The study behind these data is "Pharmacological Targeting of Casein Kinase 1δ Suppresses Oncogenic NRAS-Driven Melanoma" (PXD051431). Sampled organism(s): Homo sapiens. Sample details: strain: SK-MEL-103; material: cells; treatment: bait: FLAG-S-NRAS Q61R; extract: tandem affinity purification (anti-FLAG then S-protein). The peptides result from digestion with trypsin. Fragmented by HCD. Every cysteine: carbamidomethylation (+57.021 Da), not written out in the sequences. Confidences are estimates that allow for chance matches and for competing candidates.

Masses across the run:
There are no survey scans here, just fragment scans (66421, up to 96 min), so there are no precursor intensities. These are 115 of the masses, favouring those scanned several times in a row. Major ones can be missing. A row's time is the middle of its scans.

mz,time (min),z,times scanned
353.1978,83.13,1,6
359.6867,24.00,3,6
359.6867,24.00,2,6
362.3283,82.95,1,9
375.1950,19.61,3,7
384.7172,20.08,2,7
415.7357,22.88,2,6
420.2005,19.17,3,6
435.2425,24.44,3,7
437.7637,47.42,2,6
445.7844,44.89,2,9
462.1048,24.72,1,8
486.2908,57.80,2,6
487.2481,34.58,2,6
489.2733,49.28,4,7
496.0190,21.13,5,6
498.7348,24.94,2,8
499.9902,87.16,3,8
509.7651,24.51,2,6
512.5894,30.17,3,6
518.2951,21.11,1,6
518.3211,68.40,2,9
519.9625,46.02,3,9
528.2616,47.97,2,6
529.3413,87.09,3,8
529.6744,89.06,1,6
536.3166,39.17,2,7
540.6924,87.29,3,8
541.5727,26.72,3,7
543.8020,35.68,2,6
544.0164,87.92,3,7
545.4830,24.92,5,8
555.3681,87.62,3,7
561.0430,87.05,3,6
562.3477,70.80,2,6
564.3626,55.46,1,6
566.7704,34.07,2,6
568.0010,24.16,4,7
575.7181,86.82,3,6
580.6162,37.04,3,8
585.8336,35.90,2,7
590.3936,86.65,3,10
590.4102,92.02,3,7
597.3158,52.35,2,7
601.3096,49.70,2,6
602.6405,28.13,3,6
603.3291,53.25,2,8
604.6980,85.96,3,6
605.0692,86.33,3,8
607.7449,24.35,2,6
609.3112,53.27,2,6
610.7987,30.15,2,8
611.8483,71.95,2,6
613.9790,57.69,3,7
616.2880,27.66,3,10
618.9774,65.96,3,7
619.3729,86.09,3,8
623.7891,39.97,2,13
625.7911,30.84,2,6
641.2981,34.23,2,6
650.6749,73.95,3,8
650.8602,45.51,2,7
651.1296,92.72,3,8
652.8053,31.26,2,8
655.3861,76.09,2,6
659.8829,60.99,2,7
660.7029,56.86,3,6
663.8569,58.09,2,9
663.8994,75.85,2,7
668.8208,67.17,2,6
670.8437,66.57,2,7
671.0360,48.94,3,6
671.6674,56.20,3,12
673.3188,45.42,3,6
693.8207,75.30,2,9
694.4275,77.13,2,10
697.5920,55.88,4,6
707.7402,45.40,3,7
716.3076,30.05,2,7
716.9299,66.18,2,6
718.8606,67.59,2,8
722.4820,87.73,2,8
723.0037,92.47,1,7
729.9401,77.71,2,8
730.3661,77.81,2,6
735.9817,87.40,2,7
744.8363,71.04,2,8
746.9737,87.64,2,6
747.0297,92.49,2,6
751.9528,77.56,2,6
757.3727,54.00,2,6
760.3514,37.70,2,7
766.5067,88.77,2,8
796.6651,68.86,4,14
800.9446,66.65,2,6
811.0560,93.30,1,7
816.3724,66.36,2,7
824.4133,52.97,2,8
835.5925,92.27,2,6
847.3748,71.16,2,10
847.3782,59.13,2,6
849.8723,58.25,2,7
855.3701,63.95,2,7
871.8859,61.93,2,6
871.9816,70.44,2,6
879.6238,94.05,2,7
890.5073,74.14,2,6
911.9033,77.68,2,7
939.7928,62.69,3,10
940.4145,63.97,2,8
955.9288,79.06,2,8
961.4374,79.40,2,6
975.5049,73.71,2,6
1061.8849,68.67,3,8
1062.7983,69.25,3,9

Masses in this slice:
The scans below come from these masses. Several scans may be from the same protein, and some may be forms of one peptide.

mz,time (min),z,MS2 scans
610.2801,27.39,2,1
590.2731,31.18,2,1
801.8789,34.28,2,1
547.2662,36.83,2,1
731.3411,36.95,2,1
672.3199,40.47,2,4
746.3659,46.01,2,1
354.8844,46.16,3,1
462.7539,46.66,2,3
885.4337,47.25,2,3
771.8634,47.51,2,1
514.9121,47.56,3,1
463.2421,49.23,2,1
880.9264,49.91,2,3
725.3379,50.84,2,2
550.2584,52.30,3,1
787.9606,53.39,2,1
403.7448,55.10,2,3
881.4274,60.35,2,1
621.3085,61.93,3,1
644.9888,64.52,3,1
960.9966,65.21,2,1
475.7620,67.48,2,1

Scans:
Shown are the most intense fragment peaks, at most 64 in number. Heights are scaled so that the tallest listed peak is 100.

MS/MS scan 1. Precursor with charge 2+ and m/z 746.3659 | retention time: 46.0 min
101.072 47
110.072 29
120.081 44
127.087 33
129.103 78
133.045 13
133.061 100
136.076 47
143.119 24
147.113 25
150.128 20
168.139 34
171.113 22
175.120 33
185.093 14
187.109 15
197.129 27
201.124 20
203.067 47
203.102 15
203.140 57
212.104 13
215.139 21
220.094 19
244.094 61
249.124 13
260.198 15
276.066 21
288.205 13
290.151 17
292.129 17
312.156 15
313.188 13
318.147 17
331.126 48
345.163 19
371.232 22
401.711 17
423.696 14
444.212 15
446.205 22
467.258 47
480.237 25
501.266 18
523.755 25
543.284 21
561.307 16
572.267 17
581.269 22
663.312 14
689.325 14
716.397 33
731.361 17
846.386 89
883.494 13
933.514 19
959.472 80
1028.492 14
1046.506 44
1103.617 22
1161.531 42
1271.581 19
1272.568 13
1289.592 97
Fragment ions: {"y2 +IA": 203.140, "b3 +KLE": 371.232, "b5 +GD": 543.284, "b7 +ST": 731.361, "b8 +D": 846.386, "b8^2": 423.696, "b9 +L": 959.472, "b9^2": 480.237, "b10 +S": 1046.506, "b10^2": 523.755, "b11 +D": 1161.531, "b11^2": 581.269, "b12 +Q": 1289.592, "y3-18": 313.188, "b10-18": 1028.492, "b11-18^2": 572.267, "b12-18": 1271.581, "b12-17": 1272.568, "internal SDQ": 331.126, "internal LSDQ": 444.212, "immonium Q": 101.072}
Call: KLEGDSTDLSDQIA, confident
Source protein: Myosin-9 (MYH9, P35579)

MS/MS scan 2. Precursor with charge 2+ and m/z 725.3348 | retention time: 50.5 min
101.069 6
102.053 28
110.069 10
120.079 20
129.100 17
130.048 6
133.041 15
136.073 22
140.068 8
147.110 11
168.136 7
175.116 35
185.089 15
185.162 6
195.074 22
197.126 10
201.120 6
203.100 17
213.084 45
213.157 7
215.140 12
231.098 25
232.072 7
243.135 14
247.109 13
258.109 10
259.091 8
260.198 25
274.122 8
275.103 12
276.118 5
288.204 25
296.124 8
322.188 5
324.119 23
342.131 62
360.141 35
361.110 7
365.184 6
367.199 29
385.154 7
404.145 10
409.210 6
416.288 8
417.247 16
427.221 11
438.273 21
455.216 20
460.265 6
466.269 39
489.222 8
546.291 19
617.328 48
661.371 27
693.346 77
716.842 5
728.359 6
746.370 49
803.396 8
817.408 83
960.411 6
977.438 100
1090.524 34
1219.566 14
Fragment ions: {"y2 +LR": 288.204, "y3 +E": 417.247, "y4 +E": 546.291, "y5 +A": 617.328, "y6 +E": 746.370, "y7 +A": 817.408, "y7^2": 409.210, "y8 +C": 977.438, "y8^2": 489.222, "y9 +L": 1090.524, "y10 +E": 1219.566, "b2 +ET": 231.098, "b3 +E": 360.141, "y6-18": 728.359, "y8-17": 960.411, "b3-18": 342.131, "b4-18": 455.216, "a1": 102.053, "internal EL-28": 215.140, "internal EL": 243.135, "internal EE": 259.091, "internal LC": 274.122}
Call: ETELCAEAEELR, confident
Source protein: Myosin-9 (MYH9, P35579)

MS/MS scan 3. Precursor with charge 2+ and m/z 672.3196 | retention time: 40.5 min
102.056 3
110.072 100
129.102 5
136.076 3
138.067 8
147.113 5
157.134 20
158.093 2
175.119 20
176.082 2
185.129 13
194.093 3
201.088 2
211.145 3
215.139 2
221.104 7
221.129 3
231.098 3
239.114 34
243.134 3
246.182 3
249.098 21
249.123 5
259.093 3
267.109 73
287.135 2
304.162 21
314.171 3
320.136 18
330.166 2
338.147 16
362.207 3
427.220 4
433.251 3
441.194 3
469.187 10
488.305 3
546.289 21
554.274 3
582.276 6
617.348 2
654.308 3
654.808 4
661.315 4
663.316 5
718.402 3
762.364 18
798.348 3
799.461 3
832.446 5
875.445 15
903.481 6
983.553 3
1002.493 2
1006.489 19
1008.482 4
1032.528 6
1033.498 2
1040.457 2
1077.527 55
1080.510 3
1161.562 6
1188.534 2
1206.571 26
Fragment ions: {"y1 +R": 175.119, "y2 +E": 304.162, "y4 +LE": 546.289, "y5 +D": 661.315, "y6 +T": 762.364, "y7 +I": 875.445, "y8 +M": 1006.489, "y9 +A": 1077.527, "y10 +E": 1206.571, "b2 +HE": 267.109, "b3 +A": 338.147, "b4 +M": 469.187, "b5 +I": 582.276, "b7 +TD": 798.348, "y1-17": 158.093, "y2-17": 287.135, "b2-18": 249.098, "b3-18": 320.136, "a2": 239.114, "a4": 441.194, "a5": 554.274, "p-18^2": 663.316, "internal EA": 201.088, "internal IT": 215.139, "internal EE-28": 231.098, "internal LE": 243.134, "internal EE": 259.093, "internal ITD": 330.166, "immonium E": 102.056, "immonium H": 110.072}
Call: HEAMITDLEER, confident
Source protein: Myosin-9 (MYH9, P35579)

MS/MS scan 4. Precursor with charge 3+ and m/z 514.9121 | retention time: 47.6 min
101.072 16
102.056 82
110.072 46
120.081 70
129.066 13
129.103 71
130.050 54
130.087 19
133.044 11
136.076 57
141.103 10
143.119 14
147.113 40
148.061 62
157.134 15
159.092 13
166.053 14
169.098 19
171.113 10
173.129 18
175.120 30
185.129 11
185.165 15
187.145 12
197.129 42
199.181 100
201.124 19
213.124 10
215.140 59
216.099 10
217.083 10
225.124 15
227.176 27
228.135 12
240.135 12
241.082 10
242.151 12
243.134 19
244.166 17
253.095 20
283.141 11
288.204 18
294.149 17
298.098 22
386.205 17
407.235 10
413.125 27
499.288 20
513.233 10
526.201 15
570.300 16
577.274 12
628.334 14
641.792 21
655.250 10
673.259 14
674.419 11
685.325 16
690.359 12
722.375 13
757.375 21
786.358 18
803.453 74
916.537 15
Fragment ions: {"y1 +E": 148.061, "y4 +HDL": 513.233, "y5 +C": 673.259, "b3 +KQE": 386.205, "b4 +L": 499.288, "b5 +E": 628.334, "b6 +E": 757.375, "b10^2": 641.792, "y1-18": 130.050, "y2-18": 243.134, "y5-18": 655.250, "b2-17": 240.135, "internal CHD": 413.125, "immonium Q": 101.072, "immonium E": 102.056, "immonium H": 110.072, "immonium C(cam)": 133.044}
Call: KQELEEICHDLE, confident
Source protein: Myosin-9 (MYH9, P35579)

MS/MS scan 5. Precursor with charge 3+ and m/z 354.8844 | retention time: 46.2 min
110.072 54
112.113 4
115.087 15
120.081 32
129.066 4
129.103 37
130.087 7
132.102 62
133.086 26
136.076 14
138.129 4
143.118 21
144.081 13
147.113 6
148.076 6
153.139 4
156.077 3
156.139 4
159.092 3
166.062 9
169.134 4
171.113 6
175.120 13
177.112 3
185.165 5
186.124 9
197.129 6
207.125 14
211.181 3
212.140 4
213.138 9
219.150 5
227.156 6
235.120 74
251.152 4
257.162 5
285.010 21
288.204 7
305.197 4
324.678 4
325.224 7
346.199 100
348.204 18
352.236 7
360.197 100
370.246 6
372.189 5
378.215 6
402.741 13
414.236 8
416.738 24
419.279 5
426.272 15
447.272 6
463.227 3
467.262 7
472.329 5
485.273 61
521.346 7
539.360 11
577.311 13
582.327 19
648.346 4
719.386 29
Fragment ions: {"y1 +L": 132.102, "b2 +AG": 129.066, "b3 +K": 257.162, "b4 +L": 370.246, "b5 +D": 485.273, "b6 +P": 582.327, "b7 +H": 719.386, "b7^2": 360.197, "b8^2 +L": 416.738, "b4-18": 352.236, "b4-17^2": 177.112, "b5-18": 467.262, "internal PHL": 348.204, "internal GKLD": 414.236, "internal PHLV": 447.272, "immonium H": 110.072}
Call: AGKLDPHLVL, confident
Source protein: Myosin-9 (MYH9, P35579) (or a close relative)

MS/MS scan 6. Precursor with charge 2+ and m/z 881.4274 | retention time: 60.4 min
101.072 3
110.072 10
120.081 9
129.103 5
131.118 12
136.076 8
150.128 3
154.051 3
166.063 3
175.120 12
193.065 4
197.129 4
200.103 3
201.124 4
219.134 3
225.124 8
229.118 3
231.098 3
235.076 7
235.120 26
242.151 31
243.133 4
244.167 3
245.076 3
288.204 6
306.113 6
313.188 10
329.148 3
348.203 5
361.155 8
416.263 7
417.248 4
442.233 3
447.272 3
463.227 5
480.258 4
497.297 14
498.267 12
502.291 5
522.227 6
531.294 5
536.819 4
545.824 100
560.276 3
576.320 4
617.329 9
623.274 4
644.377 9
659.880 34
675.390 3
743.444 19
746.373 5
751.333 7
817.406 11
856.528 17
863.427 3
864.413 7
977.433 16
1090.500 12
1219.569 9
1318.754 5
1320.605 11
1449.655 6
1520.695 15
Against scan 2, this peptide measures about 312.19 Da heavier. Recurring here: that scan's y2, y3, y5, y6, y7, y8 and y10.
Fragment ions: {"y1 +R": 175.120, "y2 +L": 288.204, "y3 +E": 417.248, "y5 +AE": 617.329, "y6 +E": 746.373, "y7 +A": 817.406, "y8 +C": 977.433, "y10 +EL": 1219.569, "y11 +T": 1320.605, "y12 +E": 1449.655, "y13 +A": 1520.695, "b2 +LQ": 242.151, "b3 +A": 313.188, "b4 +E": 442.233, "b2-17": 225.124, "internal QAE": 329.148, "immonium Q": 101.072}
Call: LQAETELCAEAEELR, confident
Source protein: Myosin-9 (MYH9, P35579)

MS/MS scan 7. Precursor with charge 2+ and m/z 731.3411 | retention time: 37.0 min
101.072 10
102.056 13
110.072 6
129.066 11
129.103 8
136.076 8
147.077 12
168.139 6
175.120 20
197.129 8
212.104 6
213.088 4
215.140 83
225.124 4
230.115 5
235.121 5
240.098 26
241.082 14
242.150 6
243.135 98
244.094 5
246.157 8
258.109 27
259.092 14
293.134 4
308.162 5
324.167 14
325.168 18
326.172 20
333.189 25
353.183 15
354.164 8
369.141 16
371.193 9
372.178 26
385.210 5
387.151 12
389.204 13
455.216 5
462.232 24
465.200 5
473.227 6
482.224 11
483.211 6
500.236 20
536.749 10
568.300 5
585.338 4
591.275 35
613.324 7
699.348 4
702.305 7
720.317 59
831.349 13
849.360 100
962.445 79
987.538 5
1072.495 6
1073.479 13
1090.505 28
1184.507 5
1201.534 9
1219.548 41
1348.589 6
Fragment ions: {"y1 +R": 175.120, "y2 +A": 246.157, "y3 +S": 333.189, "y4 +E": 462.232, "y5 +E": 591.275, "y6 +E": 720.317, "y7 +E": 849.360, "y8 +L": 962.445, "y9 +Q": 1090.505, "y10 +E": 1219.548, "y11 +E": 1348.589, "b2 +LE": 243.135, "b3 +E": 372.178, "b4 +Q": 500.236, "b5 +L": 613.324, "y6-18": 702.305, "y7-18": 831.349, "y9-18": 1072.495, "y9-17": 1073.479, "y9-18^2": 536.749, "y10-18": 1201.534, "b2-18": 225.124, "b3-18": 354.164, "b4-18": 482.224, "b4-17": 483.211, "a2": 215.140, "internal EQ-28": 230.115, "internal EQ-18": 240.098, "internal EE-18": 241.082, "internal QL": 242.150, "internal EQ": 258.109, "internal EE": 259.092, "internal EQL-18": 353.183, "internal EEQ-18": 369.141, "internal EQL": 371.193, "internal EEQ": 387.151, "immonium Q": 101.072, "immonium E": 102.056}
Call: LEEQLEEEESAR, confident
Source protein: Myosin-9 (MYH9, P35579)

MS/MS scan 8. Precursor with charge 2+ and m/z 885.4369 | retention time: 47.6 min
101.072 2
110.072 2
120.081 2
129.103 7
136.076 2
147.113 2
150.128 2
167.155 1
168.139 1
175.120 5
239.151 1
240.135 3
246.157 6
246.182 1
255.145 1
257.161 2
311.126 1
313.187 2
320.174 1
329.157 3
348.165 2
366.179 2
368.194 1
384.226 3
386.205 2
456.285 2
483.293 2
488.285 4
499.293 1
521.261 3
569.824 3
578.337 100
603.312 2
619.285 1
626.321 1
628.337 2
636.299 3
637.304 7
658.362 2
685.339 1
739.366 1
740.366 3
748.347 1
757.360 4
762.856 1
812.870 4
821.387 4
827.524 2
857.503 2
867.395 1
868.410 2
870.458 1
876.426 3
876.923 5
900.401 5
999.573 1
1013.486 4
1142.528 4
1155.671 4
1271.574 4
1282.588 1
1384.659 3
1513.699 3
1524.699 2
Against scan 4, the neutral mass is about 227.14 Da heavier. Shared peaks include that scan's b3, b4 and b5. Shifted by that mass: that scan's y4 to 740.366 (y6 here), y5 to 900.401 (y7 here).
Fragment ions: {"y1 +R": 175.120, "y2 +A": 246.157, "y4 +LE": 488.285, "y5 +D": 603.312, "y6 +H": 740.366, "y7 +C": 900.401, "y8 +I": 1013.486, "y9 +E": 1142.528, "y10 +E": 1271.574, "y11 +L": 1384.659, "y12 +E": 1513.699, "y13^2 +Q": 821.387, "b2 +KQ": 257.161, "b3 +E": 386.205, "b4 +L": 499.293, "b5 +E": 628.337, "b7 +EI": 870.458, "b10 +CHD": 1282.588, "b12 +LE": 1524.699, "b12^2": 762.856, "y12-18^2": 748.347, "y13-17^2": 812.870, "b2-18": 239.151, "b2-17": 240.135, "b3-18": 368.194, "b6-18": 739.366, "p-18^2": 876.426, "p-17^2": 876.923, "internal HDL": 366.179, "immonium Q": 101.072, "immonium H": 110.072}
Call: KQELEEICHDLEAR, confident
Source protein: Myosin-9 (MYH9, P35579)

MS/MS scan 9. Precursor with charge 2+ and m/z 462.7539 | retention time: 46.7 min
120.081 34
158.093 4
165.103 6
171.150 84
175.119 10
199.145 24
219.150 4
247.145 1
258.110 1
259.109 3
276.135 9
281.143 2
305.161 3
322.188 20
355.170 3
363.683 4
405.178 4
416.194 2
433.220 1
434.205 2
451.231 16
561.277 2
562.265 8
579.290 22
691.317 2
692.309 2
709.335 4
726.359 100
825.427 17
Fragment ions: {"y1 +R": 175.119, "y2 +F": 322.188, "y3 +E": 451.231, "y4 +Q": 579.290, "y5 +F": 726.359, "y5^2": 363.683, "y6 +V": 825.427, "b2 +VV": 199.145, "y1-17": 158.093, "y2-17": 305.161, "y3-18": 433.220, "y3-17": 434.205, "y4-18": 561.277, "y4-17": 562.265, "y4-18^2": 281.143, "y5-17": 709.335, "y5-17^2": 355.170, "a2": 171.150, "internal VF-28": 219.150, "internal VF": 247.145, "internal QE": 258.110, "internal FQ": 276.135, "internal FQE": 405.178, "immonium F": 120.081}
Call: VVFQEFR, confident
Source protein: Myosin-9 (MYH9, P35579)

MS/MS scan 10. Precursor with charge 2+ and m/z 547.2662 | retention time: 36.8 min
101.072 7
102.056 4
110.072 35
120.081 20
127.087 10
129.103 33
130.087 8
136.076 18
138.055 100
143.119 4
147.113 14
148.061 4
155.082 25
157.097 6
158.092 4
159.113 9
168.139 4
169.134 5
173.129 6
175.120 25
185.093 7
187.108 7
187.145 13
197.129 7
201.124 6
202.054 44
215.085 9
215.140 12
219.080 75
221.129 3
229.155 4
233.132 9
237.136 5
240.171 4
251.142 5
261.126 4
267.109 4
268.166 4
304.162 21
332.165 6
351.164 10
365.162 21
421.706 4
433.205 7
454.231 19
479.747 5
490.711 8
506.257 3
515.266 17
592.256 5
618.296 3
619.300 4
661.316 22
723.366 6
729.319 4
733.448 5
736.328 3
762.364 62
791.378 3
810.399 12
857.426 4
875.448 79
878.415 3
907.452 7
Compared with scan 3, this peptide measures about 250.11 Da lighter. The peaks in common include scan 3's y1, y2, y6 and y7. Shifted by that mass: scan 3's b4 to 219.080 (b2 here), b5 to 332.165 (b3 here).
Fragment ions: {"y1 +R": 175.120, "y2 +E": 304.162, "y6": 762.364, "y7 +I": 875.448, "b2 +AM(ox)": 219.080, "b3 +I": 332.165, "y1-17": 158.092, "b2-64": 155.082, "b3-64": 268.166, "p-64^2": 515.266, "immonium E": 102.056}
Call: AM(ox)ITDLEER, confident
Source protein: Myosin-9 (MYH9, P35579)

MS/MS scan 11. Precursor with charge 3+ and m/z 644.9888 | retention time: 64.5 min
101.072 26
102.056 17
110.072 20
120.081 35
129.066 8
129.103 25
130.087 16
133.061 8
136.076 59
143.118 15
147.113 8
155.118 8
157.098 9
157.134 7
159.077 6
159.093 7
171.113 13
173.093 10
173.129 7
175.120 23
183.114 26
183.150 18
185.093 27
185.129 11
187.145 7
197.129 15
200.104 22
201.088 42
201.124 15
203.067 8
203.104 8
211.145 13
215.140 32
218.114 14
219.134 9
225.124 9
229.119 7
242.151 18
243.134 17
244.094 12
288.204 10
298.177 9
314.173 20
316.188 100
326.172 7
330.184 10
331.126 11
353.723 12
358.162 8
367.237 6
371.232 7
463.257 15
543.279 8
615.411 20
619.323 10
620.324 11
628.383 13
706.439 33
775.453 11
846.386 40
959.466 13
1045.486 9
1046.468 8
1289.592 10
Compared with scan 1, this peptide measures about 441.23 Da heavier. Recurring here: scan 1's b3, b5, b8, b9 and b12.
Fragment ions: {"y2 +QA": 218.114, "b3 +KLE": 371.232, "b5 +GD": 543.279, "b8 +STD": 846.386, "b9 +L": 959.466, "b12 +SDQ": 1289.592, "y2-18": 200.104, "y2-17": 201.088, "y3-17": 314.173, "immonium Q": 101.072, "immonium E": 102.056}
Call: KLEGDSTDLSDQIAELQA, fairly confident
Source protein: Myosin-9 (MYH9, P35579)

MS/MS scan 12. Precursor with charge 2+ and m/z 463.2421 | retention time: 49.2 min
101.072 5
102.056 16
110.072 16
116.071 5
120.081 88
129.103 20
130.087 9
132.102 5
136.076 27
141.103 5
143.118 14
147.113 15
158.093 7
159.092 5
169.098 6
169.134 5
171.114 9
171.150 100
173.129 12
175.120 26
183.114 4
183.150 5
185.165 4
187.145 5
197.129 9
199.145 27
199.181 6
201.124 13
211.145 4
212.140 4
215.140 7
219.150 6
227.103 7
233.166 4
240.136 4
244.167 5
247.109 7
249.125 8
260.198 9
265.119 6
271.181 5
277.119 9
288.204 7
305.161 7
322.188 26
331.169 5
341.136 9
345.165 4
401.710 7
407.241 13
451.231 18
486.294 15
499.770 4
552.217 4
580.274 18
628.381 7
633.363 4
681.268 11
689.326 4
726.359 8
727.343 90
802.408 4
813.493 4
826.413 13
Compared with scan 9, the neutral mass is about 0.98 Da heavier. Shared peaks include scan 9's b2, y1, y2 and y3. Shifted by that mass: that scan's y4 to 580.274, y5 to 727.343, y6 to 826.413.
Fragment ions: {"y1 +R": 175.120, "y2 +F": 322.188, "y3 +E": 451.231, "y4 +Q(deam)": 580.274, "y5 +F": 727.343, "y6 +V": 826.413, "b2 +VV": 199.145, "y1-17": 158.093, "y2-17": 305.161, "a2": 171.150, "internal FQ(deam)-28": 249.125, "internal FQ(deam)": 277.119, "immonium E": 102.056, "immonium F": 120.081}
Call: VVFQ(deam)EFR, fairly confident
Source protein: Myosin-9 (MYH9, P35579)

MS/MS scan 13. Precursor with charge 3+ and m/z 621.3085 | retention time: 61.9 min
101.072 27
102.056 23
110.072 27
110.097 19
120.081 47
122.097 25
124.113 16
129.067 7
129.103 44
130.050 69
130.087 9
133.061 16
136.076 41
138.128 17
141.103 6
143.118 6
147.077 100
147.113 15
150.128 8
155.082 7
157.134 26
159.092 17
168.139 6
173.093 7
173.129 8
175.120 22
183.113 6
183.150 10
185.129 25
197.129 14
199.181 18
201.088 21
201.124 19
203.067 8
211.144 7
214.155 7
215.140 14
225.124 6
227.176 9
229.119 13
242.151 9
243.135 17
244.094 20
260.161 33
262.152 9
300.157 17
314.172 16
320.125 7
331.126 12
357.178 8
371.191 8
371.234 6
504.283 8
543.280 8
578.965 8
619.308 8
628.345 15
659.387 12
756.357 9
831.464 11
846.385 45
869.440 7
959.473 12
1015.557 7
Against scan 11, this peptide measures about 71.04 Da lighter. The peaks in common include scan 11's b3, b5, b8 and b9. Moved by the same mass: scan 11's y2 to 147.077 (y1 here).
Fragment ions: {"y1 +Q": 147.077, "y2 +L": 260.161, "b3 +KLE": 371.234, "b5 +GD": 543.280, "b8 +STD": 846.385, "b9 +L": 959.473, "y1-18": 129.067, "y1-17": 130.050, "y2-18": 242.151, "y2-17": 243.135, "y3-18": 371.191, "b7-18^2": 357.178, "internal LEG": 300.157, "internal IAE": 314.172, "internal SDQ": 331.126, "immonium Q": 101.072, "immonium E": 102.056}
Call: KLEGDSTDLSDQIAELQ, fairly confident
Source protein: Myosin-9 (MYH9, P35579)

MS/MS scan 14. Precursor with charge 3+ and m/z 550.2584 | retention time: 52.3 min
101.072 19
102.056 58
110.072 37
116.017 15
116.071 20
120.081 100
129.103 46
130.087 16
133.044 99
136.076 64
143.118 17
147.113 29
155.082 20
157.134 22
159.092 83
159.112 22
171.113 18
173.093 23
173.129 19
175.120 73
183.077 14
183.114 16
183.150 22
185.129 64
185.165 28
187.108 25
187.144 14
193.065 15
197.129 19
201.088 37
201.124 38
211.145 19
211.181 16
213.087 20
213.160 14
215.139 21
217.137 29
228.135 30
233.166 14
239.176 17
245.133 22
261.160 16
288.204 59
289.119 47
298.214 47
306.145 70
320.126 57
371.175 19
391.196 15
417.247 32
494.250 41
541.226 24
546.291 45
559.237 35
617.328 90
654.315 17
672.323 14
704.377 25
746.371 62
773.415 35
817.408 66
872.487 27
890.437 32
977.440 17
Against scan 6, this peptide measures about 113.09 Da lighter. The peaks in common include that scan's y1, y2, y3, y5, y6, y7 and y8.
Fragment ions: {"y1 +R": 175.120, "y2 +L": 288.204, "y3 +E": 417.247, "y4 +E": 546.291, "y5 +A": 617.328, "y6 +E": 746.371, "y7 +A": 817.408, "y8 +C": 977.440, "b5": 559.237, "b6 +L": 672.323, "b2-17": 183.077, "b5-18": 541.226, "b6-18": 654.315, "a1": 101.072, "immonium E": 102.056, "immonium C(cam)": 133.044}
Call: QAETELCAEAEELR, confident
Source protein: Myosin-9 (MYH9, P35579)

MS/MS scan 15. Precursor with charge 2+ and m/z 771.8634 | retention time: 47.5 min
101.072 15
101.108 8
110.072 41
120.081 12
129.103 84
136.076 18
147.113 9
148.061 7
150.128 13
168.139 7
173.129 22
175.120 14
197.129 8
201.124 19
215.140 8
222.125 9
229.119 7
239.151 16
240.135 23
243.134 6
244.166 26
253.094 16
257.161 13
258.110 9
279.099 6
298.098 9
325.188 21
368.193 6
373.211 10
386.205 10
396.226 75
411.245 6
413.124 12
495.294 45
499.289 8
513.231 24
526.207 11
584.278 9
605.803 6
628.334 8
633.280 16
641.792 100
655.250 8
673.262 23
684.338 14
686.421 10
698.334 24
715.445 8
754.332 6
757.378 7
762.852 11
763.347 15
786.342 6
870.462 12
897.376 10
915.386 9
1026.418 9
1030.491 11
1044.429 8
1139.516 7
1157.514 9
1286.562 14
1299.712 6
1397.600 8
Same neutral mass as scan 4, in a different charge state and at about the same time. Shared peaks include scan 4's b3, b4, b5, b6, b10^2, y1, y4 and y5.
Fragment ions: {"y1 +E": 148.061, "y4 +HDL": 513.231, "y5 +C": 673.262, "y6 +I": 786.342, "y7 +E": 915.386, "y8 +E": 1044.429, "y9 +L": 1157.514, "y10 +E": 1286.562, "b2 +KQ": 257.161, "b3 +E": 386.205, "b4 +L": 499.289, "b5 +E": 628.334, "b6 +E": 757.378, "b7 +I": 870.462, "b8 +C": 1030.491, "b9^2 +H": 584.278, "b10^2 +D": 641.792, "b11^2 +L": 698.334, "y2-18": 243.134, "y5-18": 655.250, "y7-18": 897.376, "y8-18": 1026.418, "y9-18": 1139.516, "y11-17": 1397.600, "b2-18": 239.151, "b2-17": 240.135, "b3-18": 368.193, "b10-17^2": 633.280, "a1": 101.108, "p-18^2": 762.852, "p-17^2": 763.347, "internal DL-28": 201.124, "internal DL": 229.119, "internal HD": 253.094, "internal QE": 258.110, "internal CH": 298.098, "internal CHD": 413.124, "internal ICHD": 526.207, "immonium Q": 101.072, "immonium H": 110.072}
Call: KQELEEICHDLE, confident
Source protein: Myosin-9 (MYH9, P35579)

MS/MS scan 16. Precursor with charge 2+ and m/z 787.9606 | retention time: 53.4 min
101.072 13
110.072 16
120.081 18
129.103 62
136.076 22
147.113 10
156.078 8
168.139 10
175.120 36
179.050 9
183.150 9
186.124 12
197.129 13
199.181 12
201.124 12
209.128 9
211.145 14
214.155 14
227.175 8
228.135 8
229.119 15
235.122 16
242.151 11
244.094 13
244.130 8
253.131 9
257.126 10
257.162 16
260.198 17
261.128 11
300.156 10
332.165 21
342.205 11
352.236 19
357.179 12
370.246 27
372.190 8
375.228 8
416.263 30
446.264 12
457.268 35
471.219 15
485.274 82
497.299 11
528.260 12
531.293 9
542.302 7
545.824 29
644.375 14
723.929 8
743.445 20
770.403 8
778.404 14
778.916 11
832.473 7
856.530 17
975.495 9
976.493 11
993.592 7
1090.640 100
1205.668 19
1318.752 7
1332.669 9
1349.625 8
Compared with scan 5, the neutral mass is about 512.28 Da heavier. Shared peaks include scan 5's b3, b4 and b5. Shifted by that mass: that scan's y1 to 644.375 (y5 here).
Fragment ions: {"y1 +R": 175.120, "y3 +QL": 416.263, "y4 +D": 531.293, "y5 +L": 644.375, "y6 +V": 743.445, "y7 +L": 856.530, "y8 +H": 993.592, "y8^2": 497.299, "y9 +P": 1090.640, "y9^2": 545.824, "y10 +D": 1205.668, "y11 +L": 1318.752, "y12^2 +K": 723.929, "b3 +AGK": 257.162, "b4 +L": 370.246, "b5 +D": 485.274, "b8 +PHL": 832.473, "b4-18": 352.236, "b9-18^2": 457.268, "a2": 101.072, "internal GK": 186.124, "internal LD-28": 201.124, "internal QL-28": 214.155, "internal LD": 229.119, "internal PH": 235.122, "internal QL": 242.151, "internal DQ": 244.094, "internal LDQ": 357.179, "immonium H": 110.072}
Call: AGKLDPHLVLDQLR, confident
Source protein: Myosin-9 (MYH9, P35579) (or a close relative)

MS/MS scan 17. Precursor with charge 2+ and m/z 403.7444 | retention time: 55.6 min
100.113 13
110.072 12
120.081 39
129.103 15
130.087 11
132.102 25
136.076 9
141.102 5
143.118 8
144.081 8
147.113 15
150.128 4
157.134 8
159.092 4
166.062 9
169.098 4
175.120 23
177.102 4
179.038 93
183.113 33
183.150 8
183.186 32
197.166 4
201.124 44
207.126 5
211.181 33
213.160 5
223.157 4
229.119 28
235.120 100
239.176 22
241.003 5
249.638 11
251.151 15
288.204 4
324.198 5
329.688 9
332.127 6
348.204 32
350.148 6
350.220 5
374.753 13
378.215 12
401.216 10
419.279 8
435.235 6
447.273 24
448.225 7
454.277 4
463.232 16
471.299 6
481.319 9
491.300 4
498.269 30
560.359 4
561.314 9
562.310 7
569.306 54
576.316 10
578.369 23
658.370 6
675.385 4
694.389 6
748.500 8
Compared with scan 5, this peptide measures about 256.16 Da lighter. Recurring here: scan 5's y1. Moved by the same mass: that scan's b5 to 229.119 (b2 here), b7 to 463.232 (b4 here).
Fragment ions: {"y1 +L": 132.102, "y4 +HLV": 481.319, "y5 +P": 578.369, "b2 +LD": 229.119, "b4 +PH": 463.232, "b5 +L": 576.316, "b6 +V": 675.385, "y2-18": 213.160, "a2": 201.124, "a4": 435.235, "immonium H": 110.072}
Call: LDPHLVL, leaning
Source protein: Myosin-9 (MYH9, P35579) (or a close relative), if the peptide is right

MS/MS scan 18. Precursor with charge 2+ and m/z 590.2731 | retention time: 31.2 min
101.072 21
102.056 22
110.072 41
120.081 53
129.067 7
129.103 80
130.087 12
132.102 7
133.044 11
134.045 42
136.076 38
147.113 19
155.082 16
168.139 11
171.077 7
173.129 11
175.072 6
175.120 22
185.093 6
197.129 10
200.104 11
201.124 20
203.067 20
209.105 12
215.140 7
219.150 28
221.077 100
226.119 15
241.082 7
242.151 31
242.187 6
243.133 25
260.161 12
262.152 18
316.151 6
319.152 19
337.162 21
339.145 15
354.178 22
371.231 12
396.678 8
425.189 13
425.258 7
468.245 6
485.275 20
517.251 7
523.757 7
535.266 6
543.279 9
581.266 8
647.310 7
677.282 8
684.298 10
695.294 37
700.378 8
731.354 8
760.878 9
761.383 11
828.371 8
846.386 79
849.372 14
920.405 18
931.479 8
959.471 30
Relative to scan 1, this peptide measures about 312.19 Da lighter. The peaks in common include scan 1's b3, b5, b7, b8, b9 and b10^2.
Fragment ions: {"y1 +D": 134.045, "y2 +S": 221.077, "b2 +KL": 242.187, "b3 +E": 371.231, "b5 +GD": 543.279, "b7 +ST": 731.354, "b8 +D": 846.386, "b9 +L": 959.471, "b10^2 +S": 523.757, "y2-18": 203.067, "y3-18": 316.151, "b8-18": 828.371, "a9": 931.479, "p-18^2": 581.266, "immonium E": 102.056}
Call: KLEGDSTDLSD, confident
Source protein: Myosin-9 (MYH9, P35579)

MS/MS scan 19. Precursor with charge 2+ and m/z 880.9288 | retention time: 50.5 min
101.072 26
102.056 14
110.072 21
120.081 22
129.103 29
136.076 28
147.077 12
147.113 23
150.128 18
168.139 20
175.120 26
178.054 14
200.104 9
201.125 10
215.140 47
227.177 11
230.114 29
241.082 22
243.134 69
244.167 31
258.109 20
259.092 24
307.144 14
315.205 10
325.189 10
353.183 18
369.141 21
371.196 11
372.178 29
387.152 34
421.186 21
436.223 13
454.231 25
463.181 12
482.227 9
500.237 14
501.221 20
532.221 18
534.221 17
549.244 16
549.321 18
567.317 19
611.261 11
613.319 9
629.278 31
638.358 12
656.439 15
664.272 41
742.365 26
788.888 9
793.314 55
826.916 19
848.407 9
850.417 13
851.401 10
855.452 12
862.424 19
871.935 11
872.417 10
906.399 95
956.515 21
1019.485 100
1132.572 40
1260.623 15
Fragment ions: {"y1 +K": 147.113, "y2 +C": 307.144, "y3 +N": 421.186, "y4 +Q": 549.244, "y5 +D": 664.272, "y6 +E": 793.314, "y7 +L": 906.399, "y8 +I": 1019.485, "y9 +I": 1132.572, "y10 +Q": 1260.623, "b2 +LE": 243.134, "b3 +E": 372.178, "b4 +E": 501.221, "b5 +Q": 629.278, "b6 +I": 742.365, "b7 +I": 855.452, "y1-18": 129.103, "y4-17": 532.221, "b5-18": 611.261, "a2": 215.140, "p-17^2": 872.417, "internal II": 227.177, "internal EQ-28": 230.114, "internal EE-18": 241.082, "internal EQ": 258.109, "internal EE": 259.092, "internal EQI-18": 353.183, "internal EEQ-18": 369.141, "internal EQI": 371.196, "internal EEQ": 387.152, "internal EEQI": 500.237, "immonium Q": 101.072, "immonium E": 102.056}
Call: LEEEQIILEDQNCK, confident
Source protein: Myosin-9 (MYH9, P35579)

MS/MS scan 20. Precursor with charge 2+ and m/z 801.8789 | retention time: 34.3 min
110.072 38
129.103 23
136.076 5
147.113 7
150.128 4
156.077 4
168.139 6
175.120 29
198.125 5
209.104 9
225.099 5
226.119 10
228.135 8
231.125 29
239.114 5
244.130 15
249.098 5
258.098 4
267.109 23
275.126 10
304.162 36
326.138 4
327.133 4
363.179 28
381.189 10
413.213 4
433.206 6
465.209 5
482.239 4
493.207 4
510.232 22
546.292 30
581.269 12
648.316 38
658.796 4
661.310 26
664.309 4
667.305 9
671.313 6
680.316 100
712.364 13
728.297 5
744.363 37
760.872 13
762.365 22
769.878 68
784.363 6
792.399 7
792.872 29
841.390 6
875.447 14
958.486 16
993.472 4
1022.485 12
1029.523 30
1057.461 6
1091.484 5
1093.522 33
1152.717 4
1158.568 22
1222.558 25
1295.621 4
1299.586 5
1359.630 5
Compared with scan 10, this peptide measures about 509.23 Da heavier. Recurring here: scan 10's y1, y2, y6 and y7. Moved by the same mass: that scan's b3 to 841.390 (b7 here).
Fragment ions: {"y1 +R": 175.120, "y2 +E": 304.162, "y3 +E": 433.206, "y4 +L": 546.292, "y5 +D": 661.310, "y6 +T": 762.365, "y7 +I": 875.447, "y8 +M(ox)": 1022.485, "y9 +A": 1093.522, "y10 +E": 1222.558, "y11 +H": 1359.630, "y11^2": 680.316, "y12^2 +K": 744.363, "b2 +N(deam)K": 244.130, "b3 +H": 381.189, "b4 +E": 510.232, "b5 +A": 581.269, "b7 +M(ox)I": 841.390, "b9 +TD": 1057.461, "b11 +LE": 1299.586, "y8-64": 958.486, "y9-64": 1029.523, "y10-64": 1158.568, "y11-64": 1295.621, "y11-64^2": 648.316, "y11-18^2": 671.313, "y12-64^2": 712.364, "b2-18": 226.119, "b3-18": 363.179, "b4-17": 493.207, "b6-64": 664.309, "b9-64": 993.472, "a4": 482.239, "p-64^2": 769.878, "p-18^2": 792.872, "internal HE-28": 239.114, "internal HE-18": 249.098, "internal HE": 267.109, "immonium H": 110.072}
Call: N(deam)KHEAM(ox)ITDLEER, confident
Source protein: Myosin-9 (MYH9, P35579)

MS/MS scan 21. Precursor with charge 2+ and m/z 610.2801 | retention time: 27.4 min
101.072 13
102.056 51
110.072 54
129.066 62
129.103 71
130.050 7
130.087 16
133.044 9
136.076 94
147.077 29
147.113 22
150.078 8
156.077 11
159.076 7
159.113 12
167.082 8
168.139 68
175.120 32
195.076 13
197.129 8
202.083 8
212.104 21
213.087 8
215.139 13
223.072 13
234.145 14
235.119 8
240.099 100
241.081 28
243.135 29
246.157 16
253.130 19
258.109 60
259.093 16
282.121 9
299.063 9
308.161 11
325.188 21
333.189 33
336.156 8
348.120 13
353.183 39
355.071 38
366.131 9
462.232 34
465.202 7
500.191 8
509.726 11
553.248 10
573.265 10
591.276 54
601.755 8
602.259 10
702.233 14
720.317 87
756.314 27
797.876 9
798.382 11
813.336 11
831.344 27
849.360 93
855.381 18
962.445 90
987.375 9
Compared with scan 7, the neutral mass is about 242.12 Da lighter. Shared peaks include that scan's y1, y2, y3, y4, y5, y6, y7 and y8. Shifted by that mass: scan 7's b4 to 258.109 (b2 here).
Fragment ions: {"y1 +R": 175.120, "y2 +A": 246.157, "y3 +S": 333.189, "y4 +E": 462.232, "y5 +E": 591.276, "y6 +E": 720.317, "y7 +E": 849.360, "y8 +L": 962.445, "b2 +EQ": 258.109, "y5-18": 573.265, "y7-18": 831.344, "b2-18": 240.099, "b2-17": 241.081, "b3-18": 353.183, "a1": 102.056, "internal SA": 159.076, "internal LE-28": 215.139, "internal LE": 243.135, "internal EE": 259.093, "immonium Q": 101.072}
Call: EQLEEEESAR, confident
Source protein: Myosin-9 (MYH9, P35579)

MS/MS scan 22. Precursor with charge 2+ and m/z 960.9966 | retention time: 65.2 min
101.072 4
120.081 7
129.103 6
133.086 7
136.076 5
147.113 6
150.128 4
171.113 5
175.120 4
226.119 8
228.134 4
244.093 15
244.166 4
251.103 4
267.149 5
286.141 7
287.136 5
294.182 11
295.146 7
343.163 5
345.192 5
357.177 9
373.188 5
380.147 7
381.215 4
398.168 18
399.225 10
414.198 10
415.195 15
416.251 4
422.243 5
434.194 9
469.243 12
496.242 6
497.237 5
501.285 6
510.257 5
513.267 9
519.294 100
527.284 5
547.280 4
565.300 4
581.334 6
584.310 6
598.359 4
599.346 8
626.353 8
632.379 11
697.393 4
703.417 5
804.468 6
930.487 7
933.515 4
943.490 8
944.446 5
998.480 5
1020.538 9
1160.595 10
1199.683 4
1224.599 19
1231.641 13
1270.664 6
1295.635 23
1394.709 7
Fragment ions: {"y1 +K": 147.113, "y2 +F": 294.182, "y4 +GA": 422.243, "y5 +P": 519.294, "y6 +L": 632.379, "y7 +A": 703.417, "y8 +T": 804.468, "y9 +E": 933.515, "y10 +S": 1020.538, "y12 +GM(ox)": 1224.599, "y13 +A": 1295.635, "y14 +V": 1394.709, "b2 +IG": 171.113, "b4 +LD": 399.225, "b5 +Q": 527.284, "b6 +V": 626.353, "b7 +A": 697.393, "y1-18": 129.103, "y12-64": 1160.595, "y13-64": 1231.641, "b4-18": 381.215, "b5-17": 510.257, "a6": 598.359, "internal PGA": 226.119, "internal QV": 228.134, "internal DQ": 244.093, "internal GLD": 286.141, "internal DQV": 343.163, "internal LDQ": 357.177, "internal PGAF": 373.188, "internal GLDQ": 414.198, "immonium Q": 101.072, "immonium F": 120.081}
Call: IGLDQVAGM(ox)SETALPGAFK, confident
Source protein: Myosin-9 (MYH9, P35579)

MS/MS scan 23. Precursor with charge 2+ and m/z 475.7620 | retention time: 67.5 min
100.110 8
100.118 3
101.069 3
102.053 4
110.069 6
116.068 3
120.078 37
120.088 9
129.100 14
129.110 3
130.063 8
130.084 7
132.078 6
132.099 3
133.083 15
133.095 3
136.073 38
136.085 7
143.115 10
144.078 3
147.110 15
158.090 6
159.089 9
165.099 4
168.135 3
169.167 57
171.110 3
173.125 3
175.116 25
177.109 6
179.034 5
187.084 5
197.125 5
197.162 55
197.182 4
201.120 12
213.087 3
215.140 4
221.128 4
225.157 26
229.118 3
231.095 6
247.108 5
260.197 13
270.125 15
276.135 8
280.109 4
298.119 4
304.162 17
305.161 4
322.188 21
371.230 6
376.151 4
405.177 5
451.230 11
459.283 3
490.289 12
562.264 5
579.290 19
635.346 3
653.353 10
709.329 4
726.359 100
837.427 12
Relative to scan 9, this peptide measures about 26.02 Da heavier. Shared peaks include scan 9's y2, y3, y4 and y5.
Fragment ions: {"y2 +FR": 322.188, "y3 +E": 451.230, "y4 +Q": 579.290, "y5 +F": 726.359, "y1-17": 158.090, "y2-17": 305.161, "y4-17": 562.264, "y5-17": 709.329, "internal FQ": 276.135, "internal FQE": 405.177}
Call: (+26)-VVFQEFR, fairly confident
Source protein: Myosin-9 (MYH9, P35579)

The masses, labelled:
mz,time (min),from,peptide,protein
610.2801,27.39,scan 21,EQLEEEESAR,MYH9
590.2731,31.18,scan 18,KLEGDSTDLSD,MYH9
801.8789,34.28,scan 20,N(deam)KHEAM(ox)ITDLEER,MYH9
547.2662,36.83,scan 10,AM(ox)ITDLEER,MYH9
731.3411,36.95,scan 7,LEEQLEEEESAR,MYH9
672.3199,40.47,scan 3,HEAMITDLEER,MYH9
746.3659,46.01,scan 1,KLEGDSTDLSDQIA,MYH9
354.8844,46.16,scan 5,AGKLDPHLVL,MYH9 (or a close relative)
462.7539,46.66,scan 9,VVFQEFR,MYH9
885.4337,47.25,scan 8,KQELEEICHDLEAR,MYH9
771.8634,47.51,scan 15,KQELEEICHDLE,MYH9
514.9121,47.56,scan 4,KQELEEICHDLE,MYH9
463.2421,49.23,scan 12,VVFQ(deam)EFR,MYH9
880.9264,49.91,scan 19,LEEEQIILEDQNCK,MYH9
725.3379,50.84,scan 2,ETELCAEAEELR,MYH9
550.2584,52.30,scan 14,QAETELCAEAEELR,MYH9
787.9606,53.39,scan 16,AGKLDPHLVLDQLR,MYH9 (or a close relative)
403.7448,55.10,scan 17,LDPHLVL (uncertain),"MYH9 (or a close relative), if the peptide is right"
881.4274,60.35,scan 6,LQAETELCAEAEELR,MYH9
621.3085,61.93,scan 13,KLEGDSTDLSDQIAELQ,MYH9
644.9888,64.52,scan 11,KLEGDSTDLSDQIAELQA,MYH9
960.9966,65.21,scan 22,IGLDQVAGM(ox)SETALPGAFK,MYH9
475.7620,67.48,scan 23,(+26)-VVFQEFR,MYH9

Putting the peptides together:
- Scans 1, 2, 3, 4, 5, 6, 7, 8, 9, 10, 11, 12, 13, 14, 15, 16, 18, 19, 20, 21, 22 and 23: 19 peptides of Myosin-9 (MYH9, P35579). These scans cover residues 619-637, 680-693, 712-718, 889-903, 910-923, 948-959, 976-989, 1023-1035 and 1052-1069 of its 1960 residues. 2 of the peptides could also come from a close relative. Scan 17 may belong here too.